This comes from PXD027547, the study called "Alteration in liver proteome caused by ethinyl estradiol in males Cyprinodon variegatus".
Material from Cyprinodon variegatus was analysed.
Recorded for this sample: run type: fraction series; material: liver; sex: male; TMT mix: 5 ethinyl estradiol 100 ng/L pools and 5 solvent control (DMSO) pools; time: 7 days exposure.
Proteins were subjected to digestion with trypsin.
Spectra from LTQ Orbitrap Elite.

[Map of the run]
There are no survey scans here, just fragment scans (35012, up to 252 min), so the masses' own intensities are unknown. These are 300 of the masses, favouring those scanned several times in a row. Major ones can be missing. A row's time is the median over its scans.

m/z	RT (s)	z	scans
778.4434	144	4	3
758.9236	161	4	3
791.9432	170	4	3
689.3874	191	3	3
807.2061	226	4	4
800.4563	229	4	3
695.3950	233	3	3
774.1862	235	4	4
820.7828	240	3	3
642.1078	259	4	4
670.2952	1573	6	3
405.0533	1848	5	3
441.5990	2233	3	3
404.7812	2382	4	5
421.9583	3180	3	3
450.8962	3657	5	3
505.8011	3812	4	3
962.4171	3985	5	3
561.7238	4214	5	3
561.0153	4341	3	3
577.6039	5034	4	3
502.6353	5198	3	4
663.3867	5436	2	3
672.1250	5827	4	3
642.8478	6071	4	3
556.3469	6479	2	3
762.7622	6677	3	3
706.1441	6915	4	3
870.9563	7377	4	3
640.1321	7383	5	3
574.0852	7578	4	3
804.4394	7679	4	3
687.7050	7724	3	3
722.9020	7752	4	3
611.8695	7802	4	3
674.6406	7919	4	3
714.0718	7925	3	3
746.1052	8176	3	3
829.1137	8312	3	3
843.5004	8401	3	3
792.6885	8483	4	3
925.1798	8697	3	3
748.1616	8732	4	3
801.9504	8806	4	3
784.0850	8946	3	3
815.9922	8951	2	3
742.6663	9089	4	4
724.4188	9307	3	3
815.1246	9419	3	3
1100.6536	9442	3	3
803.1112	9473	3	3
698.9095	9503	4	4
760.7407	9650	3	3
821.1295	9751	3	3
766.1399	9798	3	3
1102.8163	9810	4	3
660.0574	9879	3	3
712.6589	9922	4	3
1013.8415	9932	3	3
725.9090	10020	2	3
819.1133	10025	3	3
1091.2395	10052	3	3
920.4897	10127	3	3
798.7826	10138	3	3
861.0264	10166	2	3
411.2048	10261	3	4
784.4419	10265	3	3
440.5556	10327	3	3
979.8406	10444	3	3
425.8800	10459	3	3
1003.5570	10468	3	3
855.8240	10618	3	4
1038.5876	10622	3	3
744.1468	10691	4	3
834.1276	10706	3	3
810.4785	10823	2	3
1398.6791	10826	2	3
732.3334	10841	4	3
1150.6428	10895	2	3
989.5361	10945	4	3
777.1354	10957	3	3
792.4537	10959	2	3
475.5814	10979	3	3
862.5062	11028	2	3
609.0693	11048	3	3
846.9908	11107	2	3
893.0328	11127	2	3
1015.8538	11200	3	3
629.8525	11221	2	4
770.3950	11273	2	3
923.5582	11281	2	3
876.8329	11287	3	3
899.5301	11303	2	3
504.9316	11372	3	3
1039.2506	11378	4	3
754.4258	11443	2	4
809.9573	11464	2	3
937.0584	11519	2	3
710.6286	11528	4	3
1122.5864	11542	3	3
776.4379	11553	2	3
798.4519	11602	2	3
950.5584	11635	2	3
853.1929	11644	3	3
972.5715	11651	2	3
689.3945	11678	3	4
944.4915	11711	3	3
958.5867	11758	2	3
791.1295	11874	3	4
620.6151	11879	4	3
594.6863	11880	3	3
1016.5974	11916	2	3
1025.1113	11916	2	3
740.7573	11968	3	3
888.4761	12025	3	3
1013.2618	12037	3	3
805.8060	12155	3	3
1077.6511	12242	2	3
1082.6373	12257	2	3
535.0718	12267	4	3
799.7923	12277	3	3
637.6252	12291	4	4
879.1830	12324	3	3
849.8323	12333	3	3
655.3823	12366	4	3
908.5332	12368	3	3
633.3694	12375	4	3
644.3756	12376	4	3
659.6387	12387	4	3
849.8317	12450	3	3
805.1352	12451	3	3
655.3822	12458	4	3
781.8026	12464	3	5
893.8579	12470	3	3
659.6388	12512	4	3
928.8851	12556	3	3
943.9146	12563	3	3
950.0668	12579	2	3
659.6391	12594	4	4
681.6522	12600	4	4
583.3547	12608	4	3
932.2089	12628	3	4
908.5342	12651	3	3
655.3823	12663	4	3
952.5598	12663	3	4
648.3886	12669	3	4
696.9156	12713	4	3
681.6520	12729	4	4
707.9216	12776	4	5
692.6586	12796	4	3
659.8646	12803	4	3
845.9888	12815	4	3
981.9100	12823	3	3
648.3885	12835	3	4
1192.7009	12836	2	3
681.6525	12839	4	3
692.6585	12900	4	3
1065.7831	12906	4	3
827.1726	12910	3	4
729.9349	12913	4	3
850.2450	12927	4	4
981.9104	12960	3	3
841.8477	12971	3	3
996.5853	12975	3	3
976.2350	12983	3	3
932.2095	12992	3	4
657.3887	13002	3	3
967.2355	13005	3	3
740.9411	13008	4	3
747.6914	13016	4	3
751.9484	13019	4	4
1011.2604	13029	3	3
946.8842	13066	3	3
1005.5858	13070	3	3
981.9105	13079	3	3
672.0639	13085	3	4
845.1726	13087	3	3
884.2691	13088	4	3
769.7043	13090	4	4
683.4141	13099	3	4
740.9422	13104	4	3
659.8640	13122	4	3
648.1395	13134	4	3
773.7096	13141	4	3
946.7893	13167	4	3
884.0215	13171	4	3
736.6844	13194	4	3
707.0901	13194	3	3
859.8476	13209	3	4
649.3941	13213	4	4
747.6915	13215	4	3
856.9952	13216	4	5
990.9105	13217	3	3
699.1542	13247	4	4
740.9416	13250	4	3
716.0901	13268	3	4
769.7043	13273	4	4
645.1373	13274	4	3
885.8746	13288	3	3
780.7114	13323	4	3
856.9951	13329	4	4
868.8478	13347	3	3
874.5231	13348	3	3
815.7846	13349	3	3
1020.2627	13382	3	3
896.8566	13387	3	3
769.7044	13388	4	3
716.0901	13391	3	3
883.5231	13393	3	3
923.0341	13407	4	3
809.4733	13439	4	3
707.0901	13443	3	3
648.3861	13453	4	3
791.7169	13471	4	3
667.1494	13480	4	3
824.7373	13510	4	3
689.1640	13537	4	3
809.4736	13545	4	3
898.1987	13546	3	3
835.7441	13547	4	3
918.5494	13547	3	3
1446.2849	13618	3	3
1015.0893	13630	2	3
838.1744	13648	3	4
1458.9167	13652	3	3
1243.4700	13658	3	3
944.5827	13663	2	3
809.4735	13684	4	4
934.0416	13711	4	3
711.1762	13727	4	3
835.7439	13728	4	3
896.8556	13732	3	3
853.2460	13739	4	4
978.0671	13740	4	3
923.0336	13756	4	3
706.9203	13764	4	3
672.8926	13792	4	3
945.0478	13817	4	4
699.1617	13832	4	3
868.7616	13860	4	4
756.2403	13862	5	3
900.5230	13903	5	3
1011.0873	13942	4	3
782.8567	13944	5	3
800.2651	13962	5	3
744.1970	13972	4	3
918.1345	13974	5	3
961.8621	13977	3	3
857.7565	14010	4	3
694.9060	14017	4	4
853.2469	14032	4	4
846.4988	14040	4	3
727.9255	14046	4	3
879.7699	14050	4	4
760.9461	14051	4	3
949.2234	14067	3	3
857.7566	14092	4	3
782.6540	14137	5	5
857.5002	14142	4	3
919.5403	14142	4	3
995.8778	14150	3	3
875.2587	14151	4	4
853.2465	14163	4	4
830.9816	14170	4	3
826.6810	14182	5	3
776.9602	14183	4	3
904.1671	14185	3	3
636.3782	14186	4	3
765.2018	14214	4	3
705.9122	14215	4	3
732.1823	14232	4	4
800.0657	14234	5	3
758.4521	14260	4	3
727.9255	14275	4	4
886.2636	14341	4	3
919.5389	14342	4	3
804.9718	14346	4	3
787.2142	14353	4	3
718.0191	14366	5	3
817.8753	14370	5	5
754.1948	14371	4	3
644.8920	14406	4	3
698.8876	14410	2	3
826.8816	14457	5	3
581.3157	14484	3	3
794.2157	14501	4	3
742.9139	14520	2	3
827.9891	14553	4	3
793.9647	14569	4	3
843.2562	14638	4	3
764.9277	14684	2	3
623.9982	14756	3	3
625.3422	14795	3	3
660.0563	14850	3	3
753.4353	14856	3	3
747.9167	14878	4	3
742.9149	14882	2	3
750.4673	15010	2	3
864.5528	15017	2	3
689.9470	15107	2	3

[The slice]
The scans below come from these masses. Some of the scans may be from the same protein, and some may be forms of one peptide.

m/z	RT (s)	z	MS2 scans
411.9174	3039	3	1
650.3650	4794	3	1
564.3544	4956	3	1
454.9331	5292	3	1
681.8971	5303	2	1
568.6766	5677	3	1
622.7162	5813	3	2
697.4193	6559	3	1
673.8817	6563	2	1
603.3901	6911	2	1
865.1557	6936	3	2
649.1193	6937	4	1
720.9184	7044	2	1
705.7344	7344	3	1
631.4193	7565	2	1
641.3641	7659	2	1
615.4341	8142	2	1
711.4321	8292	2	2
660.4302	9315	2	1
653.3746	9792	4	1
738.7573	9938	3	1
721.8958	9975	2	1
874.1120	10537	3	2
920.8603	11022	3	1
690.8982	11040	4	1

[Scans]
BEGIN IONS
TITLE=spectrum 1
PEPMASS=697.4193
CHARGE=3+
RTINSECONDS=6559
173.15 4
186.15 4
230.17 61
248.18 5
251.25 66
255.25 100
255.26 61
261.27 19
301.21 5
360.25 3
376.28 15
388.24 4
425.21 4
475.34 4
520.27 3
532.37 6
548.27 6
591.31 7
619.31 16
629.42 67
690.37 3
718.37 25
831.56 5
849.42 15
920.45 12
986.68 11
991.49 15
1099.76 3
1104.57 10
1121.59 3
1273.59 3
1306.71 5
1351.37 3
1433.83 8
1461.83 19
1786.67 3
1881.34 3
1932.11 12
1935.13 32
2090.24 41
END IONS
Fragment annotation:
ion	m/z
y1	376.28
y2	475.34
y3	532.37
y4	629.42
y5	986.68
y6	1099.76
b1	301.21
b2	388.24
b3	548.27
b4	619.31
b5	718.37
b6	849.42
b7	920.45
b8	991.49
b9	1104.57
b10	1461.83
a2	360.25
a3	520.27
a4	591.31
a10	1433.83
precursor	2090.24
cleaved tag	230.17
Match: [TMT6plex]-ASC[Carbamidomethyl]AVMAALK[TMT6plex]PGVK[TMT6plex]
ID confidence: 99%

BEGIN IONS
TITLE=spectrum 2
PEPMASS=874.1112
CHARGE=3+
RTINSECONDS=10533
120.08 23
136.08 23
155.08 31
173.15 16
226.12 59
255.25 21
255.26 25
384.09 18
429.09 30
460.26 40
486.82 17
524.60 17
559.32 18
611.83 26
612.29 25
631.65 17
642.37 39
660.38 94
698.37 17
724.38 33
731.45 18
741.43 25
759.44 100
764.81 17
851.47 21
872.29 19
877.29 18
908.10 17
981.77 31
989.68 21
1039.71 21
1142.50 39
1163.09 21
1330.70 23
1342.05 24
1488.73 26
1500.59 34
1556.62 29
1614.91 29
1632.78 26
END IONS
Fragment annotation:
ion	m/z
y6	724.38
y10	1142.50
b2	460.26
b3	559.32
b4	660.38
b5	759.44
b4-H2O	642.37
b5-H2O	741.43
a5	731.45
internal PGA	226.12
imm. F	120.08
imm. Y	136.08
Match: [TMT6plex]-ETVTVLPGAAYFSSDESFAMIR
ID confidence: 90%

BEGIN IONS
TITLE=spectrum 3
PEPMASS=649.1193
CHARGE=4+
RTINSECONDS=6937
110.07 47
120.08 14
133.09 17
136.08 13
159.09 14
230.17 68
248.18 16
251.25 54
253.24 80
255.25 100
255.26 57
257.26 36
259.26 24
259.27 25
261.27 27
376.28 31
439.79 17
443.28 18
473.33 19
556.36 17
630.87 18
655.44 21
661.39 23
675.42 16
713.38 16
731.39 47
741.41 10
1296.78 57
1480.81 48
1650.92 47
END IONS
Fragment annotation:
ion	m/z
y1	376.28
y4	661.39
y9^2+	630.87
y11	1480.81
y13	1650.92
b2	443.28
b5	731.39
b5-H2O	713.38
imm. Y	136.08
cleaved tag	230.17
Match: [TMT6plex]-VNNSSLVGIGYTQTLRPGMK[TMT6plex]
ID confidence: 90%

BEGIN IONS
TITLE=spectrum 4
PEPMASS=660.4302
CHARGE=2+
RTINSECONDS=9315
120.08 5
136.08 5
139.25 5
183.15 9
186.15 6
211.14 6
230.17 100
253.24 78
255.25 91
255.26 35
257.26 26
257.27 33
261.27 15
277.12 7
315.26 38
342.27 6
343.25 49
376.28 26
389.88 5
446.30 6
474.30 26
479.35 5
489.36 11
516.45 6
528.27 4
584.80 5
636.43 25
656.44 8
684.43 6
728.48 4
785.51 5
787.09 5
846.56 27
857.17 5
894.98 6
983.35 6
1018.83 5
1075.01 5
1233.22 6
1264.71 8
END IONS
Fragment annotation:
ion	m/z
y1	376.28
y2	489.36
y3	636.43
y5	846.56
b1	343.25
b2	474.30
b4	684.43
a1	315.26
a2	446.30
a4	656.44
imm. F	120.08
cleaved tag	230.17
Match: [TMT6plex]-IMPIFLK[TMT6plex]
ID confidence: 75%

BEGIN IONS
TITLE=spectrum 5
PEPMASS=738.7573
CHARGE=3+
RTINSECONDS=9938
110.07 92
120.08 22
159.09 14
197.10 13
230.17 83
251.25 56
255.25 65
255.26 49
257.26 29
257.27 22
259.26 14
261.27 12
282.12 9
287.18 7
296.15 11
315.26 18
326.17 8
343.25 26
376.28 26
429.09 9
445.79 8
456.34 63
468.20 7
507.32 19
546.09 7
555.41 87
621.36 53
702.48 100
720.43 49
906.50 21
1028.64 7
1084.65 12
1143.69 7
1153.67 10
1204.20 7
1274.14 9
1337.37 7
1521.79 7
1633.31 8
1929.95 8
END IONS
Fragment annotation:
ion	m/z
y1	376.28
y2	507.32
y3	621.36
y4	720.43
y5	906.50
b1	343.25
b2	456.34
b3	555.41
b4	702.48
a1	315.26
internal GSH	282.12
internal PLD	326.17
internal GSHW	468.20
imm. H	110.07
imm. F	120.08
imm. W	159.09
cleaved tag	230.17
Match: [TMT6plex]-ILVFPLDGSHWVNMK[TMT6plex]
ID confidence: 99%

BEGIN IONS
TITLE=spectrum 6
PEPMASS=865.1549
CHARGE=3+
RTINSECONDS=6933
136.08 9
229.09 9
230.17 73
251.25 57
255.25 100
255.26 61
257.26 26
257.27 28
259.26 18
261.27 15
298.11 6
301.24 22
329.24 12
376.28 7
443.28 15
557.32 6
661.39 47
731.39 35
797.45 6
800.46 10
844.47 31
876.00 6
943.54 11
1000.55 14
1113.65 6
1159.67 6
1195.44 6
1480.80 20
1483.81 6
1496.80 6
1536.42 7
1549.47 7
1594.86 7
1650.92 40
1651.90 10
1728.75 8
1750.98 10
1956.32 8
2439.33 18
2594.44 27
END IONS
Same neutral mass as scan 3, in a different charge state and at about the same time. Shared peaks include scan 3's b2, b5, y1, y4, y11 and y13.
Fragment annotation:
ion	m/z
y1	376.28
y4	661.39
y8	1159.67
y11	1480.80
y12^2+	797.45
y13	1650.92
b1	329.24
b2	443.28
b3	557.32
b5	731.39
b6	844.47
b7	943.54
b8	1000.55
b9	1113.65
y5-NH3	800.46
a1	301.24
imm. Y	136.08
cleaved tag	230.17
Match: [TMT6plex]-VNNSSLVGIGYTQTLRPGMK[TMT6plex]
ID confidence: 99%

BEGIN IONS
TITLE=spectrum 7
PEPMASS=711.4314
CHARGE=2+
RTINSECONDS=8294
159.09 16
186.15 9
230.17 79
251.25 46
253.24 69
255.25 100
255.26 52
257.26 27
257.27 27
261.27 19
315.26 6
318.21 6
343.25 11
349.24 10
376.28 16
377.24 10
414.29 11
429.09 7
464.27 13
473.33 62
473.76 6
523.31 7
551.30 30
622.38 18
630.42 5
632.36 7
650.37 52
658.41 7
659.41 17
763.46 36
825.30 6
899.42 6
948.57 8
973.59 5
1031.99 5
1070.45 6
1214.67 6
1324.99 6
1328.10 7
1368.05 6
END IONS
Fragment annotation:
ion	m/z
y1	376.28
y2	473.33
y3	659.41
b1	377.24
b2	464.27
b3	551.30
b4	650.37
b5	763.46
b4-H2O	632.36
a1	349.24
a4	622.38
imm. W	159.09
cleaved tag	230.17
Match: [TMT6plex]-FSSVIWPK[TMT6plex]
ID confidence: 99%

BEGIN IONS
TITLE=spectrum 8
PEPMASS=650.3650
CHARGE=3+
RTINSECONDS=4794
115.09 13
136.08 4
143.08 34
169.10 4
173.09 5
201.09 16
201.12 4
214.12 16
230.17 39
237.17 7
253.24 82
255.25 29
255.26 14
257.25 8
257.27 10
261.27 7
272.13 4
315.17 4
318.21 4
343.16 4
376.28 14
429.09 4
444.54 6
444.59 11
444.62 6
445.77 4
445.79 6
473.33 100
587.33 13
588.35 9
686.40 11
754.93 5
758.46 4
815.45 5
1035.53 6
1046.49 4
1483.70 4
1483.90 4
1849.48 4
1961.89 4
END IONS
Fragment annotation:
ion	m/z
y1	376.28
y2	473.33
y2^2+	237.17
y3	588.35
y5	758.46
b2	143.08
b3	214.12
b4	343.16
a2	115.09
a4	315.17
internal AAE	272.13
internal NK[TMT6plex]D	587.33
internal VNK[TMT6plex]D	686.40
imm. Y	136.08
cleaved tag	230.17
Match: AAAEVNK[TMT6plex]DYGLDPK[TMT6plex]
ID confidence: 99%

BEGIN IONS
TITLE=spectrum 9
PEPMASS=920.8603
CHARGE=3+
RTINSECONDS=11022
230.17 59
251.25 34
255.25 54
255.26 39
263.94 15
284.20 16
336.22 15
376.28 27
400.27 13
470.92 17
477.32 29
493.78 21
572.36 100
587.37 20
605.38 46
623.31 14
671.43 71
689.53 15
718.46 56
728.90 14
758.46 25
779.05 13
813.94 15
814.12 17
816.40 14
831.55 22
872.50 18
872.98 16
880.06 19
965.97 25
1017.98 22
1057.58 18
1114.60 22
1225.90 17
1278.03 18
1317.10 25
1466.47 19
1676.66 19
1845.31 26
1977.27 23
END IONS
Fragment annotation:
ion	m/z
y1	376.28
y2	477.32
y3	605.38
y4	718.46
y5	831.55
b2	400.27
b4	572.36
b5	671.43
b6	758.46
b7	872.50
b9	1057.58
b10	1114.60
y3-H2O	587.37
internal LGL	284.20
cleaved tag	230.17
Match: [TMT6plex]-GLTAVSNNAGVDNFGLGLLLQTK[TMT6plex]
ID confidence: 99%

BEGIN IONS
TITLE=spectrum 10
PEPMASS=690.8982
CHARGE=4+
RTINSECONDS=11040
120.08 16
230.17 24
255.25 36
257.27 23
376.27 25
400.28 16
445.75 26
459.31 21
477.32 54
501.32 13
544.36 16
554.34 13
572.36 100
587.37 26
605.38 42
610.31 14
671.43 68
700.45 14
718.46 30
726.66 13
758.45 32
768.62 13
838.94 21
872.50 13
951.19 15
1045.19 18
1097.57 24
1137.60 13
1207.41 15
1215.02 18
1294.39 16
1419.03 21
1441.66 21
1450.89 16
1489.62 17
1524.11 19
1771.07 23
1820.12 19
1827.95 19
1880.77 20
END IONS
Same neutral mass as scan 9, at another charge and at about the same time. Recurring here: scan 9's b4, b5, b6, b7, y1, y2, y3 and y4.
Fragment annotation:
ion	m/z
y1	376.27
y2	477.32
y3	605.38
y4	718.46
b2	400.28
b3	501.32
b4	572.36
b5	671.43
b6	758.45
b7	872.50
y2-H2O	459.31
y3-H2O	587.37
b4-H2O	554.34
b10-NH3	1097.57
a4	544.36
imm. F	120.08
cleaved tag	230.17
Match: [TMT6plex]-GLTAVSNNAGVDNFGLGLLLQTK[TMT6plex]
ID confidence: 90%

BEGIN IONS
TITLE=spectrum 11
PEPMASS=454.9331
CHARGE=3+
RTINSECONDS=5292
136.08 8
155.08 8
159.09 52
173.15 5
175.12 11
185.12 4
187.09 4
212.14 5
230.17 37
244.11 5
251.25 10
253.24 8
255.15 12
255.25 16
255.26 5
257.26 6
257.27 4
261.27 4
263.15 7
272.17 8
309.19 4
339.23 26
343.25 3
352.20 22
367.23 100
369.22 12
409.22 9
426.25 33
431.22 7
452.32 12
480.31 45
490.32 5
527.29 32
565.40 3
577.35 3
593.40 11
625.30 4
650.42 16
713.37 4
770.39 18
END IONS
Fragment annotation:
ion	m/z
y1	175.12
y2	272.17
y3	369.22
y3^2+	185.12
y4	426.25
y5	527.29
y6	713.37
y7	770.39
b1	367.23
b2	480.31
b3	593.40
b4	650.42
y2-NH3	255.15
y3-NH3	352.20
y4-NH3	409.22
a1	339.23
a2	452.32
a3	565.40
internal GP	155.08
internal GW	244.11
imm. W	159.09
cleaved tag	230.17
Match: [TMT6plex]-HLLGWTGPPR
ID confidence: 99%

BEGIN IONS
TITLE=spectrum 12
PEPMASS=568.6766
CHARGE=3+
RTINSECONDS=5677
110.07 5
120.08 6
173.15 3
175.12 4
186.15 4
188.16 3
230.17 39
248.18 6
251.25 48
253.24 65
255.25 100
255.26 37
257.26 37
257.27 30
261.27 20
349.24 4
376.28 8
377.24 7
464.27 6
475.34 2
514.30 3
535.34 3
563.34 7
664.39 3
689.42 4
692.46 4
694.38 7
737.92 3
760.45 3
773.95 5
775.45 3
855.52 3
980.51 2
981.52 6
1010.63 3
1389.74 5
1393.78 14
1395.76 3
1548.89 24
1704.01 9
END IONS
Fragment annotation:
ion	m/z
y1	376.28
y4	1010.63
y7^2+	664.39
b1	377.24
b2	464.27
b3	563.34
b4	694.38
a1	349.24
a3	535.34
precursor	1704.01
imm. F	120.08
cleaved tag	230.17
Match: [TMT6plex]-FSVMYNK[TMT6plex]K[TMT6plex]
ID confidence: 90%

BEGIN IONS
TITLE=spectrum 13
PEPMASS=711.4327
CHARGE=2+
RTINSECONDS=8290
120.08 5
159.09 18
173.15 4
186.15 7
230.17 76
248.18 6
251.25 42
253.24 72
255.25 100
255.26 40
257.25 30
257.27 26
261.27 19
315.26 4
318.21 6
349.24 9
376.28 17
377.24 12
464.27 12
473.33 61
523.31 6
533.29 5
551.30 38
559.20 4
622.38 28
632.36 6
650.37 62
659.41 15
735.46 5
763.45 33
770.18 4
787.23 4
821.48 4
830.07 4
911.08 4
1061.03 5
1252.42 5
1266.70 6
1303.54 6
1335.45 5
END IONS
Same precursor as scan 7 and at about the same time. The peaks in common include scan 7's b1, b2, b3, b4, b5, y1, y2 and y3.
Fragment annotation:
ion	m/z
y1	376.28
y2	473.33
y3	659.41
b1	377.24
b2	464.27
b3	551.30
b4	650.37
b5	763.45
b3-H2O	533.29
b4-H2O	632.36
a1	349.24
a4	622.38
a5	735.46
imm. F	120.08
imm. W	159.09
cleaved tag	230.17
Match: [TMT6plex]-FSSVIWPK[TMT6plex]
ID confidence: 99%

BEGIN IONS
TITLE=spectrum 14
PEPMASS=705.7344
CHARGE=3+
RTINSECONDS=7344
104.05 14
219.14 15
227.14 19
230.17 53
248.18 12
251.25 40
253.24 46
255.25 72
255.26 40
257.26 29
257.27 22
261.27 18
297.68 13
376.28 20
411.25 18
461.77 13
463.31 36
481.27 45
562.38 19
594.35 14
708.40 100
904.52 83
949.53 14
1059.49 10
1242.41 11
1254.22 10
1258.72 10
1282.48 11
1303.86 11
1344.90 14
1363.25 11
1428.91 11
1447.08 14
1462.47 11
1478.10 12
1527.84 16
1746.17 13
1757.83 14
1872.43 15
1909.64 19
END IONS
Fragment annotation:
ion	m/z
y1	376.28
y2	463.31
y3	562.38
y7	949.53
b3	481.27
b4	594.35
b4^2+	297.68
b5	708.40
b6^2+	411.25
b7^2+	461.77
b7-H2O	904.52
imm. M	104.05
cleaved tag	230.17
Match: [TMT6plex]-GGHINLTMLGAMQVSK[TMT6plex]
ID confidence: 99%

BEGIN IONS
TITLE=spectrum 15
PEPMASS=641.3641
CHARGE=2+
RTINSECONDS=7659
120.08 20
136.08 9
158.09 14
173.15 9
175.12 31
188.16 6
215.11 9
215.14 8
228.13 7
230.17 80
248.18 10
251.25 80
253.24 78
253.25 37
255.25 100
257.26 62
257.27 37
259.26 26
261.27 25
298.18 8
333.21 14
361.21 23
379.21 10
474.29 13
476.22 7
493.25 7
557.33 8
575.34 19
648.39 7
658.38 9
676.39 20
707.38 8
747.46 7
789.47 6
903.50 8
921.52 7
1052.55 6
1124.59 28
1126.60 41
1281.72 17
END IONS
Fragment annotation:
ion	m/z
y1	175.12
y3	379.21
y4	493.25
y6	707.38
y8	921.52
b1	361.21
b2	474.29
b3	575.34
b4	676.39
b5	789.47
b6	903.50
y1-NH3	158.09
y2-NH3	215.11
y4-NH3	476.22
b3-H2O	557.33
b4-H2O	658.38
a1	333.21
a4	648.39
precursor	1281.72
imm. F	120.08
cleaved tag	230.17
Match: [TMT6plex]-MLTTLNFGR
ID confidence: 99%

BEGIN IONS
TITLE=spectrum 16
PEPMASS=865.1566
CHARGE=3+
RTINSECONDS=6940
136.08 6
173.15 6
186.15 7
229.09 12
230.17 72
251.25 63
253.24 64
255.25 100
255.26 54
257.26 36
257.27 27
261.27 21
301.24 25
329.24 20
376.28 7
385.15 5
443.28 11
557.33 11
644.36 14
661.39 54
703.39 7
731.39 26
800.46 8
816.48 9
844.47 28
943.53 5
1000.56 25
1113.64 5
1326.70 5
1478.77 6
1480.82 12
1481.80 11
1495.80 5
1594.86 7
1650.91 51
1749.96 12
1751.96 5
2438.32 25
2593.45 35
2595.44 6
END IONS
The same neutral mass as scan 3, in a different charge state and at about the same time. The peaks in common include scan 3's b2, b5, y1, y4, y11 and y13.
Fragment annotation:
ion	m/z
y1	376.28
y4	661.39
y11	1480.82
y13	1650.91
y14	1749.96
b1	329.24
b2	443.28
b3	557.33
b4	644.36
b5	731.39
b6	844.47
b7	943.53
b8	1000.56
b9	1113.64
y5-NH3	800.46
y10-H2O^2+	703.39
a1	301.24
a6	816.48
precursor	2593.45
imm. Y	136.08
cleaved tag	230.17
Match: [TMT6plex]-VNNSSLVGIGYTQTLRPGMK[TMT6plex]
ID confidence: 99%

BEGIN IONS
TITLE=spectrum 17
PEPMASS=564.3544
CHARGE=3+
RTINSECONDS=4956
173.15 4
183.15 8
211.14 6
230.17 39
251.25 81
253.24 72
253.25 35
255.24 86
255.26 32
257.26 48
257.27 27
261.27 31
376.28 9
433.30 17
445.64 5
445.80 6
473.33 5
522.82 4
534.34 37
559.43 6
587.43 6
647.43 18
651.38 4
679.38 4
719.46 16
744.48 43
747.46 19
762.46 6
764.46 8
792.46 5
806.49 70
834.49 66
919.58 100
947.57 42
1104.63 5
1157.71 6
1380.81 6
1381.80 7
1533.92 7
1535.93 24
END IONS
Fragment annotation:
ion	m/z
y1	376.28
y2	433.30
y3	534.34
y4	647.43
y5	744.48
y8	1104.63
b1	587.43
b2	747.46
b3	834.49
b4	947.57
b5^2+	522.82
b6	1157.71
a1	559.43
a2	719.46
a3	806.49
a4	919.58
cleaved tag	230.17
Match: [TMT6plex]-K[TMT6plex]C[Carbamidomethyl]SLPLTGK[TMT6plex]
ID confidence: 99%

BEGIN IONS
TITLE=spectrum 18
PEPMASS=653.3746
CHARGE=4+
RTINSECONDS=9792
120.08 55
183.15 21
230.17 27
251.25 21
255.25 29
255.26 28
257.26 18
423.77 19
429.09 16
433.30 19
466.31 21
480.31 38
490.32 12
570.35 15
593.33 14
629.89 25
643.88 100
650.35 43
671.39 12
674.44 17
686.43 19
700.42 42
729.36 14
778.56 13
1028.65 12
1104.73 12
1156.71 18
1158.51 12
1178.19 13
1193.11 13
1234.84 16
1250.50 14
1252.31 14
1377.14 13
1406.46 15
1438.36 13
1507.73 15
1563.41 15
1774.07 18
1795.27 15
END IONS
Fragment annotation:
ion	m/z
y2	433.30
y3	593.33
y4	650.35
b3^2+	423.77
b4^2+	480.31
b7^2+	643.88
b8^2+	700.42
b6-H2O^2+	570.35
imm. F	120.08
cleaved tag	230.17
Match: [TMT6plex]-K[TMT6plex]VC[Carbamidomethyl]LPTELFFGPLGC[Carbamidomethyl]GK[TMT6plex]
ID confidence: 90%

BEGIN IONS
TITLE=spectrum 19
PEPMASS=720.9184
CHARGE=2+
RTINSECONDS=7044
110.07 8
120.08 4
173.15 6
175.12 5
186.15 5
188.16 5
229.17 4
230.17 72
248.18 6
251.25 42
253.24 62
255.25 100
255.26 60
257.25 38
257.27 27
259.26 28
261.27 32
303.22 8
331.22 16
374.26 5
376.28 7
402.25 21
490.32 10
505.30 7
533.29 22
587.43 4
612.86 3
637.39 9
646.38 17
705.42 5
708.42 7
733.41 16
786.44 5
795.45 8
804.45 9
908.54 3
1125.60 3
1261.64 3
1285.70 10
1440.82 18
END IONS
Fragment annotation:
ion	m/z
y1	376.28
y2	490.32
y3	637.39
y4	708.42
y5	795.45
y6	908.54
b1	331.22
b2	402.25
b3	533.29
b4	646.38
b5	733.41
b6	804.45
b6-H2O	786.44
a1	303.22
a2	374.26
a3	505.30
a5	705.42
precursor	1440.82
imm. F	120.08
cleaved tag	230.17
Match: [TMT6plex]-TAMLSAFNK[TMT6plex]
ID confidence: 99%

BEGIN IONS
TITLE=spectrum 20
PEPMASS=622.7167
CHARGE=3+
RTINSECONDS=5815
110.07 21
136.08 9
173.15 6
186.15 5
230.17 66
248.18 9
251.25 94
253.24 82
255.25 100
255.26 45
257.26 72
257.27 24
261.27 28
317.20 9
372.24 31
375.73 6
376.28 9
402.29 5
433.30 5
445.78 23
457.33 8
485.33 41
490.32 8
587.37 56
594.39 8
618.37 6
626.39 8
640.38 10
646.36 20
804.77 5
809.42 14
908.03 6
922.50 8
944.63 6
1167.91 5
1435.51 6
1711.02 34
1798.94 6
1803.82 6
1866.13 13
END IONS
Fragment annotation:
ion	m/z
y1	376.28
y2	433.30
y3	490.32
y4	587.37
y5	944.63
b1	317.20
b4	646.36
b5	809.42
b6	922.50
b7^2+	640.38
a2	402.29
a4	618.37
precursor	1866.13
imm. Y	136.08
cleaved tag	230.17
Match: [TMT6plex]-SLSEYIK[TMT6plex]PGGK[TMT6plex]
ID confidence: 99%

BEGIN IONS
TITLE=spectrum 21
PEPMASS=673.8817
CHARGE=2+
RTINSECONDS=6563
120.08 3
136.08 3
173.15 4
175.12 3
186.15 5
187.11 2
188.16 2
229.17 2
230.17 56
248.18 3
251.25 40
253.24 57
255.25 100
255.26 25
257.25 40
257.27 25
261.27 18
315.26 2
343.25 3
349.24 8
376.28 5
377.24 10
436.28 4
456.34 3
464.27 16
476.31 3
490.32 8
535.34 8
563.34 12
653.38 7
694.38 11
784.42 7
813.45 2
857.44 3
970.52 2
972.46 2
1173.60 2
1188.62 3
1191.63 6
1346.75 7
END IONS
Against scan 12, the neutral mass is about 357.26 Da lighter. Recurring here: that scan's b1, b2, b3, b4 and y1. Moved by the same mass: scan 12's y4 to 653.38 (y3 here).
Fragment annotation:
ion	m/z
y1	376.28
y2	490.32
y3	653.38
y4	784.42
y6	970.52
b1	377.24
b2	464.27
b3	563.34
b4	694.38
b5	857.44
a1	349.24
a2	436.28
a3	535.34
precursor	1346.75
imm. F	120.08
imm. Y	136.08
cleaved tag	230.17
Match: [TMT6plex]-FSVMYNK[TMT6plex]
ID confidence: 99%

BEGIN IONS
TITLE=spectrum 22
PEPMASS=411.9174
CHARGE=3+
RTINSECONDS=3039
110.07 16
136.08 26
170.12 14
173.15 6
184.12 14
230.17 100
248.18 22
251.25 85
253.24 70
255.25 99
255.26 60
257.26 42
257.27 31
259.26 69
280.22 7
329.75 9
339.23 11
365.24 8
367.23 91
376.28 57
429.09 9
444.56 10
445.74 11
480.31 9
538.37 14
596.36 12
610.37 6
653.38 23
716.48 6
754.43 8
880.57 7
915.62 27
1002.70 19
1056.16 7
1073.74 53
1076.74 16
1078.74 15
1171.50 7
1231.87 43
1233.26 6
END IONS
Fragment annotation:
ion	m/z
y1	376.28
y3	596.36
y4	653.38
y5	754.43
b1	367.23
b1^2+	184.12
b2	480.31
a1	339.23
imm. H	110.07
imm. Y	136.08
cleaved tag	230.17
Match: [TMT6plex]-HITGGYK[TMT6plex]
ID confidence: 98%

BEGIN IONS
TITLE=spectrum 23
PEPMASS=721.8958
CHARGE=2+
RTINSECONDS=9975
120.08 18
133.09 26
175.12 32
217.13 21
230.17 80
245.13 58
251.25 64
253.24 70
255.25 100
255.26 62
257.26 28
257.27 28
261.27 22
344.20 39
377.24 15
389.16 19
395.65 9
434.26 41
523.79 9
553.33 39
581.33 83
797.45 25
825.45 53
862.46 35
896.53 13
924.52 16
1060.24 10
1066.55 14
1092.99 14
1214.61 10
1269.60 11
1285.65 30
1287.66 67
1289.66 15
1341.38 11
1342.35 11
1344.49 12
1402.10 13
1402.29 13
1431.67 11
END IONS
Fragment annotation:
ion	m/z
y1	175.12
y7	862.46
y9	1066.55
b1	377.24
b2	434.26
b3	581.33
b5	825.45
b6	924.52
y3-NH3	389.16
a3	553.33
a5	797.45
a6	896.53
internal PFV	344.20
imm. F	120.08
cleaved tag	230.17
Match: [TMT6plex]-FGFPFVIC[Carbamidomethyl]AR
ID confidence: 99%

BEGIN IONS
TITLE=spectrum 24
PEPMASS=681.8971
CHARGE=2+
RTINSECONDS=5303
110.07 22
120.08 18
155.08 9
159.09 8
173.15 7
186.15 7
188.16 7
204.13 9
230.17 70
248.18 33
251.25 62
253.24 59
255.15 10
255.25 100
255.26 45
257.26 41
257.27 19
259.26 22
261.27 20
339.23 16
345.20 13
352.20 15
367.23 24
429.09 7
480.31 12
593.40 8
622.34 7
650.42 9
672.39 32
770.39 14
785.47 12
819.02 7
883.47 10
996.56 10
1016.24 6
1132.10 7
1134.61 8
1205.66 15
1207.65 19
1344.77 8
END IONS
The same neutral mass as scan 11, at another charge and at about the same time. The peaks in common include that scan's b1, b2, b3, b4 and y7.
Fragment annotation:
ion	m/z
y7	770.39
y8	883.47
y9	996.56
b1	367.23
b2	480.31
b3	593.40
b4	650.42
y2-NH3	255.15
y3-NH3	352.20
a1	339.23
imm. H	110.07
imm. W	159.09
cleaved tag	230.17
Match: [TMT6plex]-HLLGWTGPPR
ID confidence: 90%

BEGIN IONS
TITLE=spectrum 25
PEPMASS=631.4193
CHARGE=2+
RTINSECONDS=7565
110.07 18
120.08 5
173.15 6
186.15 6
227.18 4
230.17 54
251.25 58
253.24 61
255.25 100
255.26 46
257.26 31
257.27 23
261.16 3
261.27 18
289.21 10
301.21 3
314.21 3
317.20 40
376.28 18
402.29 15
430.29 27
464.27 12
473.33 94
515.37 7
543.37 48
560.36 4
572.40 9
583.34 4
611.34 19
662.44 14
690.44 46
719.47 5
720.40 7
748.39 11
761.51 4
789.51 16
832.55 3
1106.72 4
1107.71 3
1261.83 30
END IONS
Fragment annotation:
ion	m/z
y1	376.28
y2	473.33
y3	572.40
y4	719.47
y5	832.55
b1	317.20
b2	430.29
b3	543.37
b4	690.44
b5	789.51
a1	289.21
a2	402.29
a3	515.37
a4	662.44
a5	761.51
precursor	1261.83
imm. F	120.08
cleaved tag	230.17
Match: [TMT6plex]-SILFVPK[TMT6plex]
ID confidence: 99%

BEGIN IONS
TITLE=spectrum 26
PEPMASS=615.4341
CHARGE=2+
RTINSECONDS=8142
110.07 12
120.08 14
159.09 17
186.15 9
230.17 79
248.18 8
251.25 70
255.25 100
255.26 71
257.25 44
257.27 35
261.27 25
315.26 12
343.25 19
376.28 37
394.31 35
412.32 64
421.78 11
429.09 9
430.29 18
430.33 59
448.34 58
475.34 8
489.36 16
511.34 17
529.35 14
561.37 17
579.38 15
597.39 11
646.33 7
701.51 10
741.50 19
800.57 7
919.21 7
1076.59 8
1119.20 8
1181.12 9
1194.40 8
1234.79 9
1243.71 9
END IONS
Fragment annotation:
ion	m/z
y1	376.28
y2	489.36
y4	701.51
y5	800.57
b1	343.25
b2	430.29
b3	529.35
b5	741.50
b3-H2O	511.34
a1	315.26
cleaved tag	230.17
Match: [TMT6plex]-LSVVLLK[TMT6plex]
ID confidence: 65%

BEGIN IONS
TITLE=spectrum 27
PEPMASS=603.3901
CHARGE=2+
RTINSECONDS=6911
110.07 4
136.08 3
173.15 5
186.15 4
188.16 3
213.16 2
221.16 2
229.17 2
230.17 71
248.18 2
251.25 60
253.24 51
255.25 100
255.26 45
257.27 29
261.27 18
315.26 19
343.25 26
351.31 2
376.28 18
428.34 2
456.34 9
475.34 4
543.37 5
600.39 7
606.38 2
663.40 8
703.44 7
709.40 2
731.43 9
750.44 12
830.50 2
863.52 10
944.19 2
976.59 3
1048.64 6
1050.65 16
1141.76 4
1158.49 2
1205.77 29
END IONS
Fragment annotation:
ion	m/z
y1	376.28
y2	475.34
y3	606.38
y4	663.40
y5	750.44
y6	863.52
b1	343.25
b2	456.34
b3	543.37
b4	600.39
b5	731.43
b6	830.50
a1	315.26
a2	428.34
a5	703.44
precursor	1205.77
cleaved tag	230.17
Match: [TMT6plex]-LLSGMVK[TMT6plex]
ID confidence: 99%

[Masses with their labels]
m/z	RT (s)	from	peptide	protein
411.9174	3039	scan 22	[TMT6plex]-HITGGYK[TMT6plex]	Lysine--tRNA ligase (A0A3Q2DCB8)
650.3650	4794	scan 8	AAAEVNK[TMT6plex]DYGLDPK[TMT6plex]	Fumarate lyase N-terminal domain-containing protein (A0A3Q2G996)
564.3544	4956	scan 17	[TMT6plex]-K[TMT6plex]C[Carbamidomethyl]SLPLTGK[TMT6plex]	Succinyl-CoA:3-ketoacid-coenzyme A transferase (A0A3Q2CU35)
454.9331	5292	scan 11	[TMT6plex]-HLLGWTGPPR	Glutathione S-transferase 3, mitochondrial (A0A3Q2DYN7)
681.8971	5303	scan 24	[TMT6plex]-HLLGWTGPPR	Glutathione S-transferase 3, mitochondrial (A0A3Q2DYN7)
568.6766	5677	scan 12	[TMT6plex]-FSVMYNK[TMT6plex]K[TMT6plex]	Thiol methyltransferase 1A (A0A3Q2DLE0)
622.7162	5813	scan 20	[TMT6plex]-SLSEYIK[TMT6plex]PGGK[TMT6plex]	Thiol methyltransferase 1A (A0A3Q2DLE0)
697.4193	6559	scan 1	[TMT6plex]-ASC[Carbamidomethyl]AVMAALK[TMT6plex]PGVK[TMT6plex]	Xaa-Pro dipeptidase (A0A3Q2CCY3)
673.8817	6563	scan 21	[TMT6plex]-FSVMYNK[TMT6plex]	Thiol methyltransferase 1A (A0A3Q2DLE0)
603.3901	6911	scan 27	[TMT6plex]-LLSGMVK[TMT6plex]	Lysine--tRNA ligase (A0A3Q2DCB8)
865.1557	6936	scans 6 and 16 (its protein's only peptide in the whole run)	[TMT6plex]-VNNSSLVGIGYTQTLRPGMK[TMT6plex]	Non-selective voltage-gated ion channel VDAC2 (A0A3Q2G6M1) (rests on one peptide)
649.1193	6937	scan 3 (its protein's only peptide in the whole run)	[TMT6plex]-VNNSSLVGIGYTQTLRPGMK[TMT6plex]	Non-selective voltage-gated ion channel VDAC2 (A0A3Q2G6M1) (rests on one peptide)
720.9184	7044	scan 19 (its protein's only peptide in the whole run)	[TMT6plex]-TAMLSAFNK[TMT6plex]	Peroxisomal carnitine O-octanoyltransferase (A0A3Q2C7X3) (rests on one peptide)
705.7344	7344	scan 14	[TMT6plex]-GGHINLTMLGAMQVSK[TMT6plex]	Succinyl-CoA:3-ketoacid-coenzyme A transferase (A0A3Q2CU35)
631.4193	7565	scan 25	[TMT6plex]-SILFVPK[TMT6plex]	Xaa-Pro dipeptidase (A0A3Q2CCY3)
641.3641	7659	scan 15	[TMT6plex]-MLTTLNFGR	Glutathione S-transferase 3, mitochondrial (A0A3Q2DYN7)
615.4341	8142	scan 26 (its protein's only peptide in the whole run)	[TMT6plex]-LSVVLLK[TMT6plex] (uncertain)	Serine/threonine-protein kinase TOR (A0A3Q2G8J7), if the peptide is right (rests on one peptide)
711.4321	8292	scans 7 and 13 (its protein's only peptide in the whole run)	[TMT6plex]-FSSVIWPK[TMT6plex]	Isoamyl acetate-hydrolyzing esterase 1 homolog (A0A3Q2GHE6) (rests on one peptide)
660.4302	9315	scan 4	[TMT6plex]-IMPIFLK[TMT6plex] (uncertain)	Thiol methyltransferase 1A (A0A3Q2DLE0), if the peptide is right
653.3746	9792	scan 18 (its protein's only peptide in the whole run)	[TMT6plex]-K[TMT6plex]VC[Carbamidomethyl]LPTELFFGPLGC[Carbamidomethyl]GK[TMT6plex]	Uncharacterized protein (A0A3Q2E5J8) (rests on one peptide)
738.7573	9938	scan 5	[TMT6plex]-ILVFPLDGSHWVNMK[TMT6plex]	UDP-glucuronosyltransferase (A0A3Q2DWM5)
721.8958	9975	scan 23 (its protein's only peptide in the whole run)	[TMT6plex]-FGFPFVIC[Carbamidomethyl]AR	2-oxo-4-hydroxy-4-carboxy-5-ureidoimidazoline decarboxylase (A0A3Q2CLX0) (rests on one peptide)
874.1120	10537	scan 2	[TMT6plex]-ETVTVLPGAAYFSSDESFAMIR	Succinyl-CoA:3-ketoacid-coenzyme A transferase (A0A3Q2CU35)
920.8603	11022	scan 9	[TMT6plex]-GLTAVSNNAGVDNFGLGLLLQTK[TMT6plex]	Succinyl-CoA:3-ketoacid-coenzyme A transferase (A0A3Q2CU35)
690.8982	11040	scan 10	[TMT6plex]-GLTAVSNNAGVDNFGLGLLLQTK[TMT6plex]	Succinyl-CoA:3-ketoacid-coenzyme A transferase (A0A3Q2CU35)

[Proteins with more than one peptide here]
- Scans 1 and 25: 2 peptides of Xaa-Pro dipeptidase (A0A3Q2CCY3). These scans cover residues 104-110 and 323-336 of its 500 residues.
- Scans 2, 9, 10, 14 and 17: 4 peptides of Succinyl-CoA:3-ketoacid-coenzyme A transferase (A0A3Q2CU35). These scans cover residues 93-115, 378-415 and 464-472 of its 527 residues.
- Scans 11, 15 and 24: 2 peptides of Glutathione S-transferase 3, mitochondrial (A0A3Q2DYN7). These scans cover residues 126-144 of its 153 residues.
- Scans 12, 20 and 21: 3 peptides of Thiol methyltransferase 1A (A0A3Q2DLE0). These scans cover residues 42-49 and 60-70 of its 242 residues. Scan 4 may belong here too.
- Scans 22 and 27: 2 peptides of Lysine--tRNA ligase (A0A3Q2DCB8). These scans cover residues 377-390 of its 608 residues.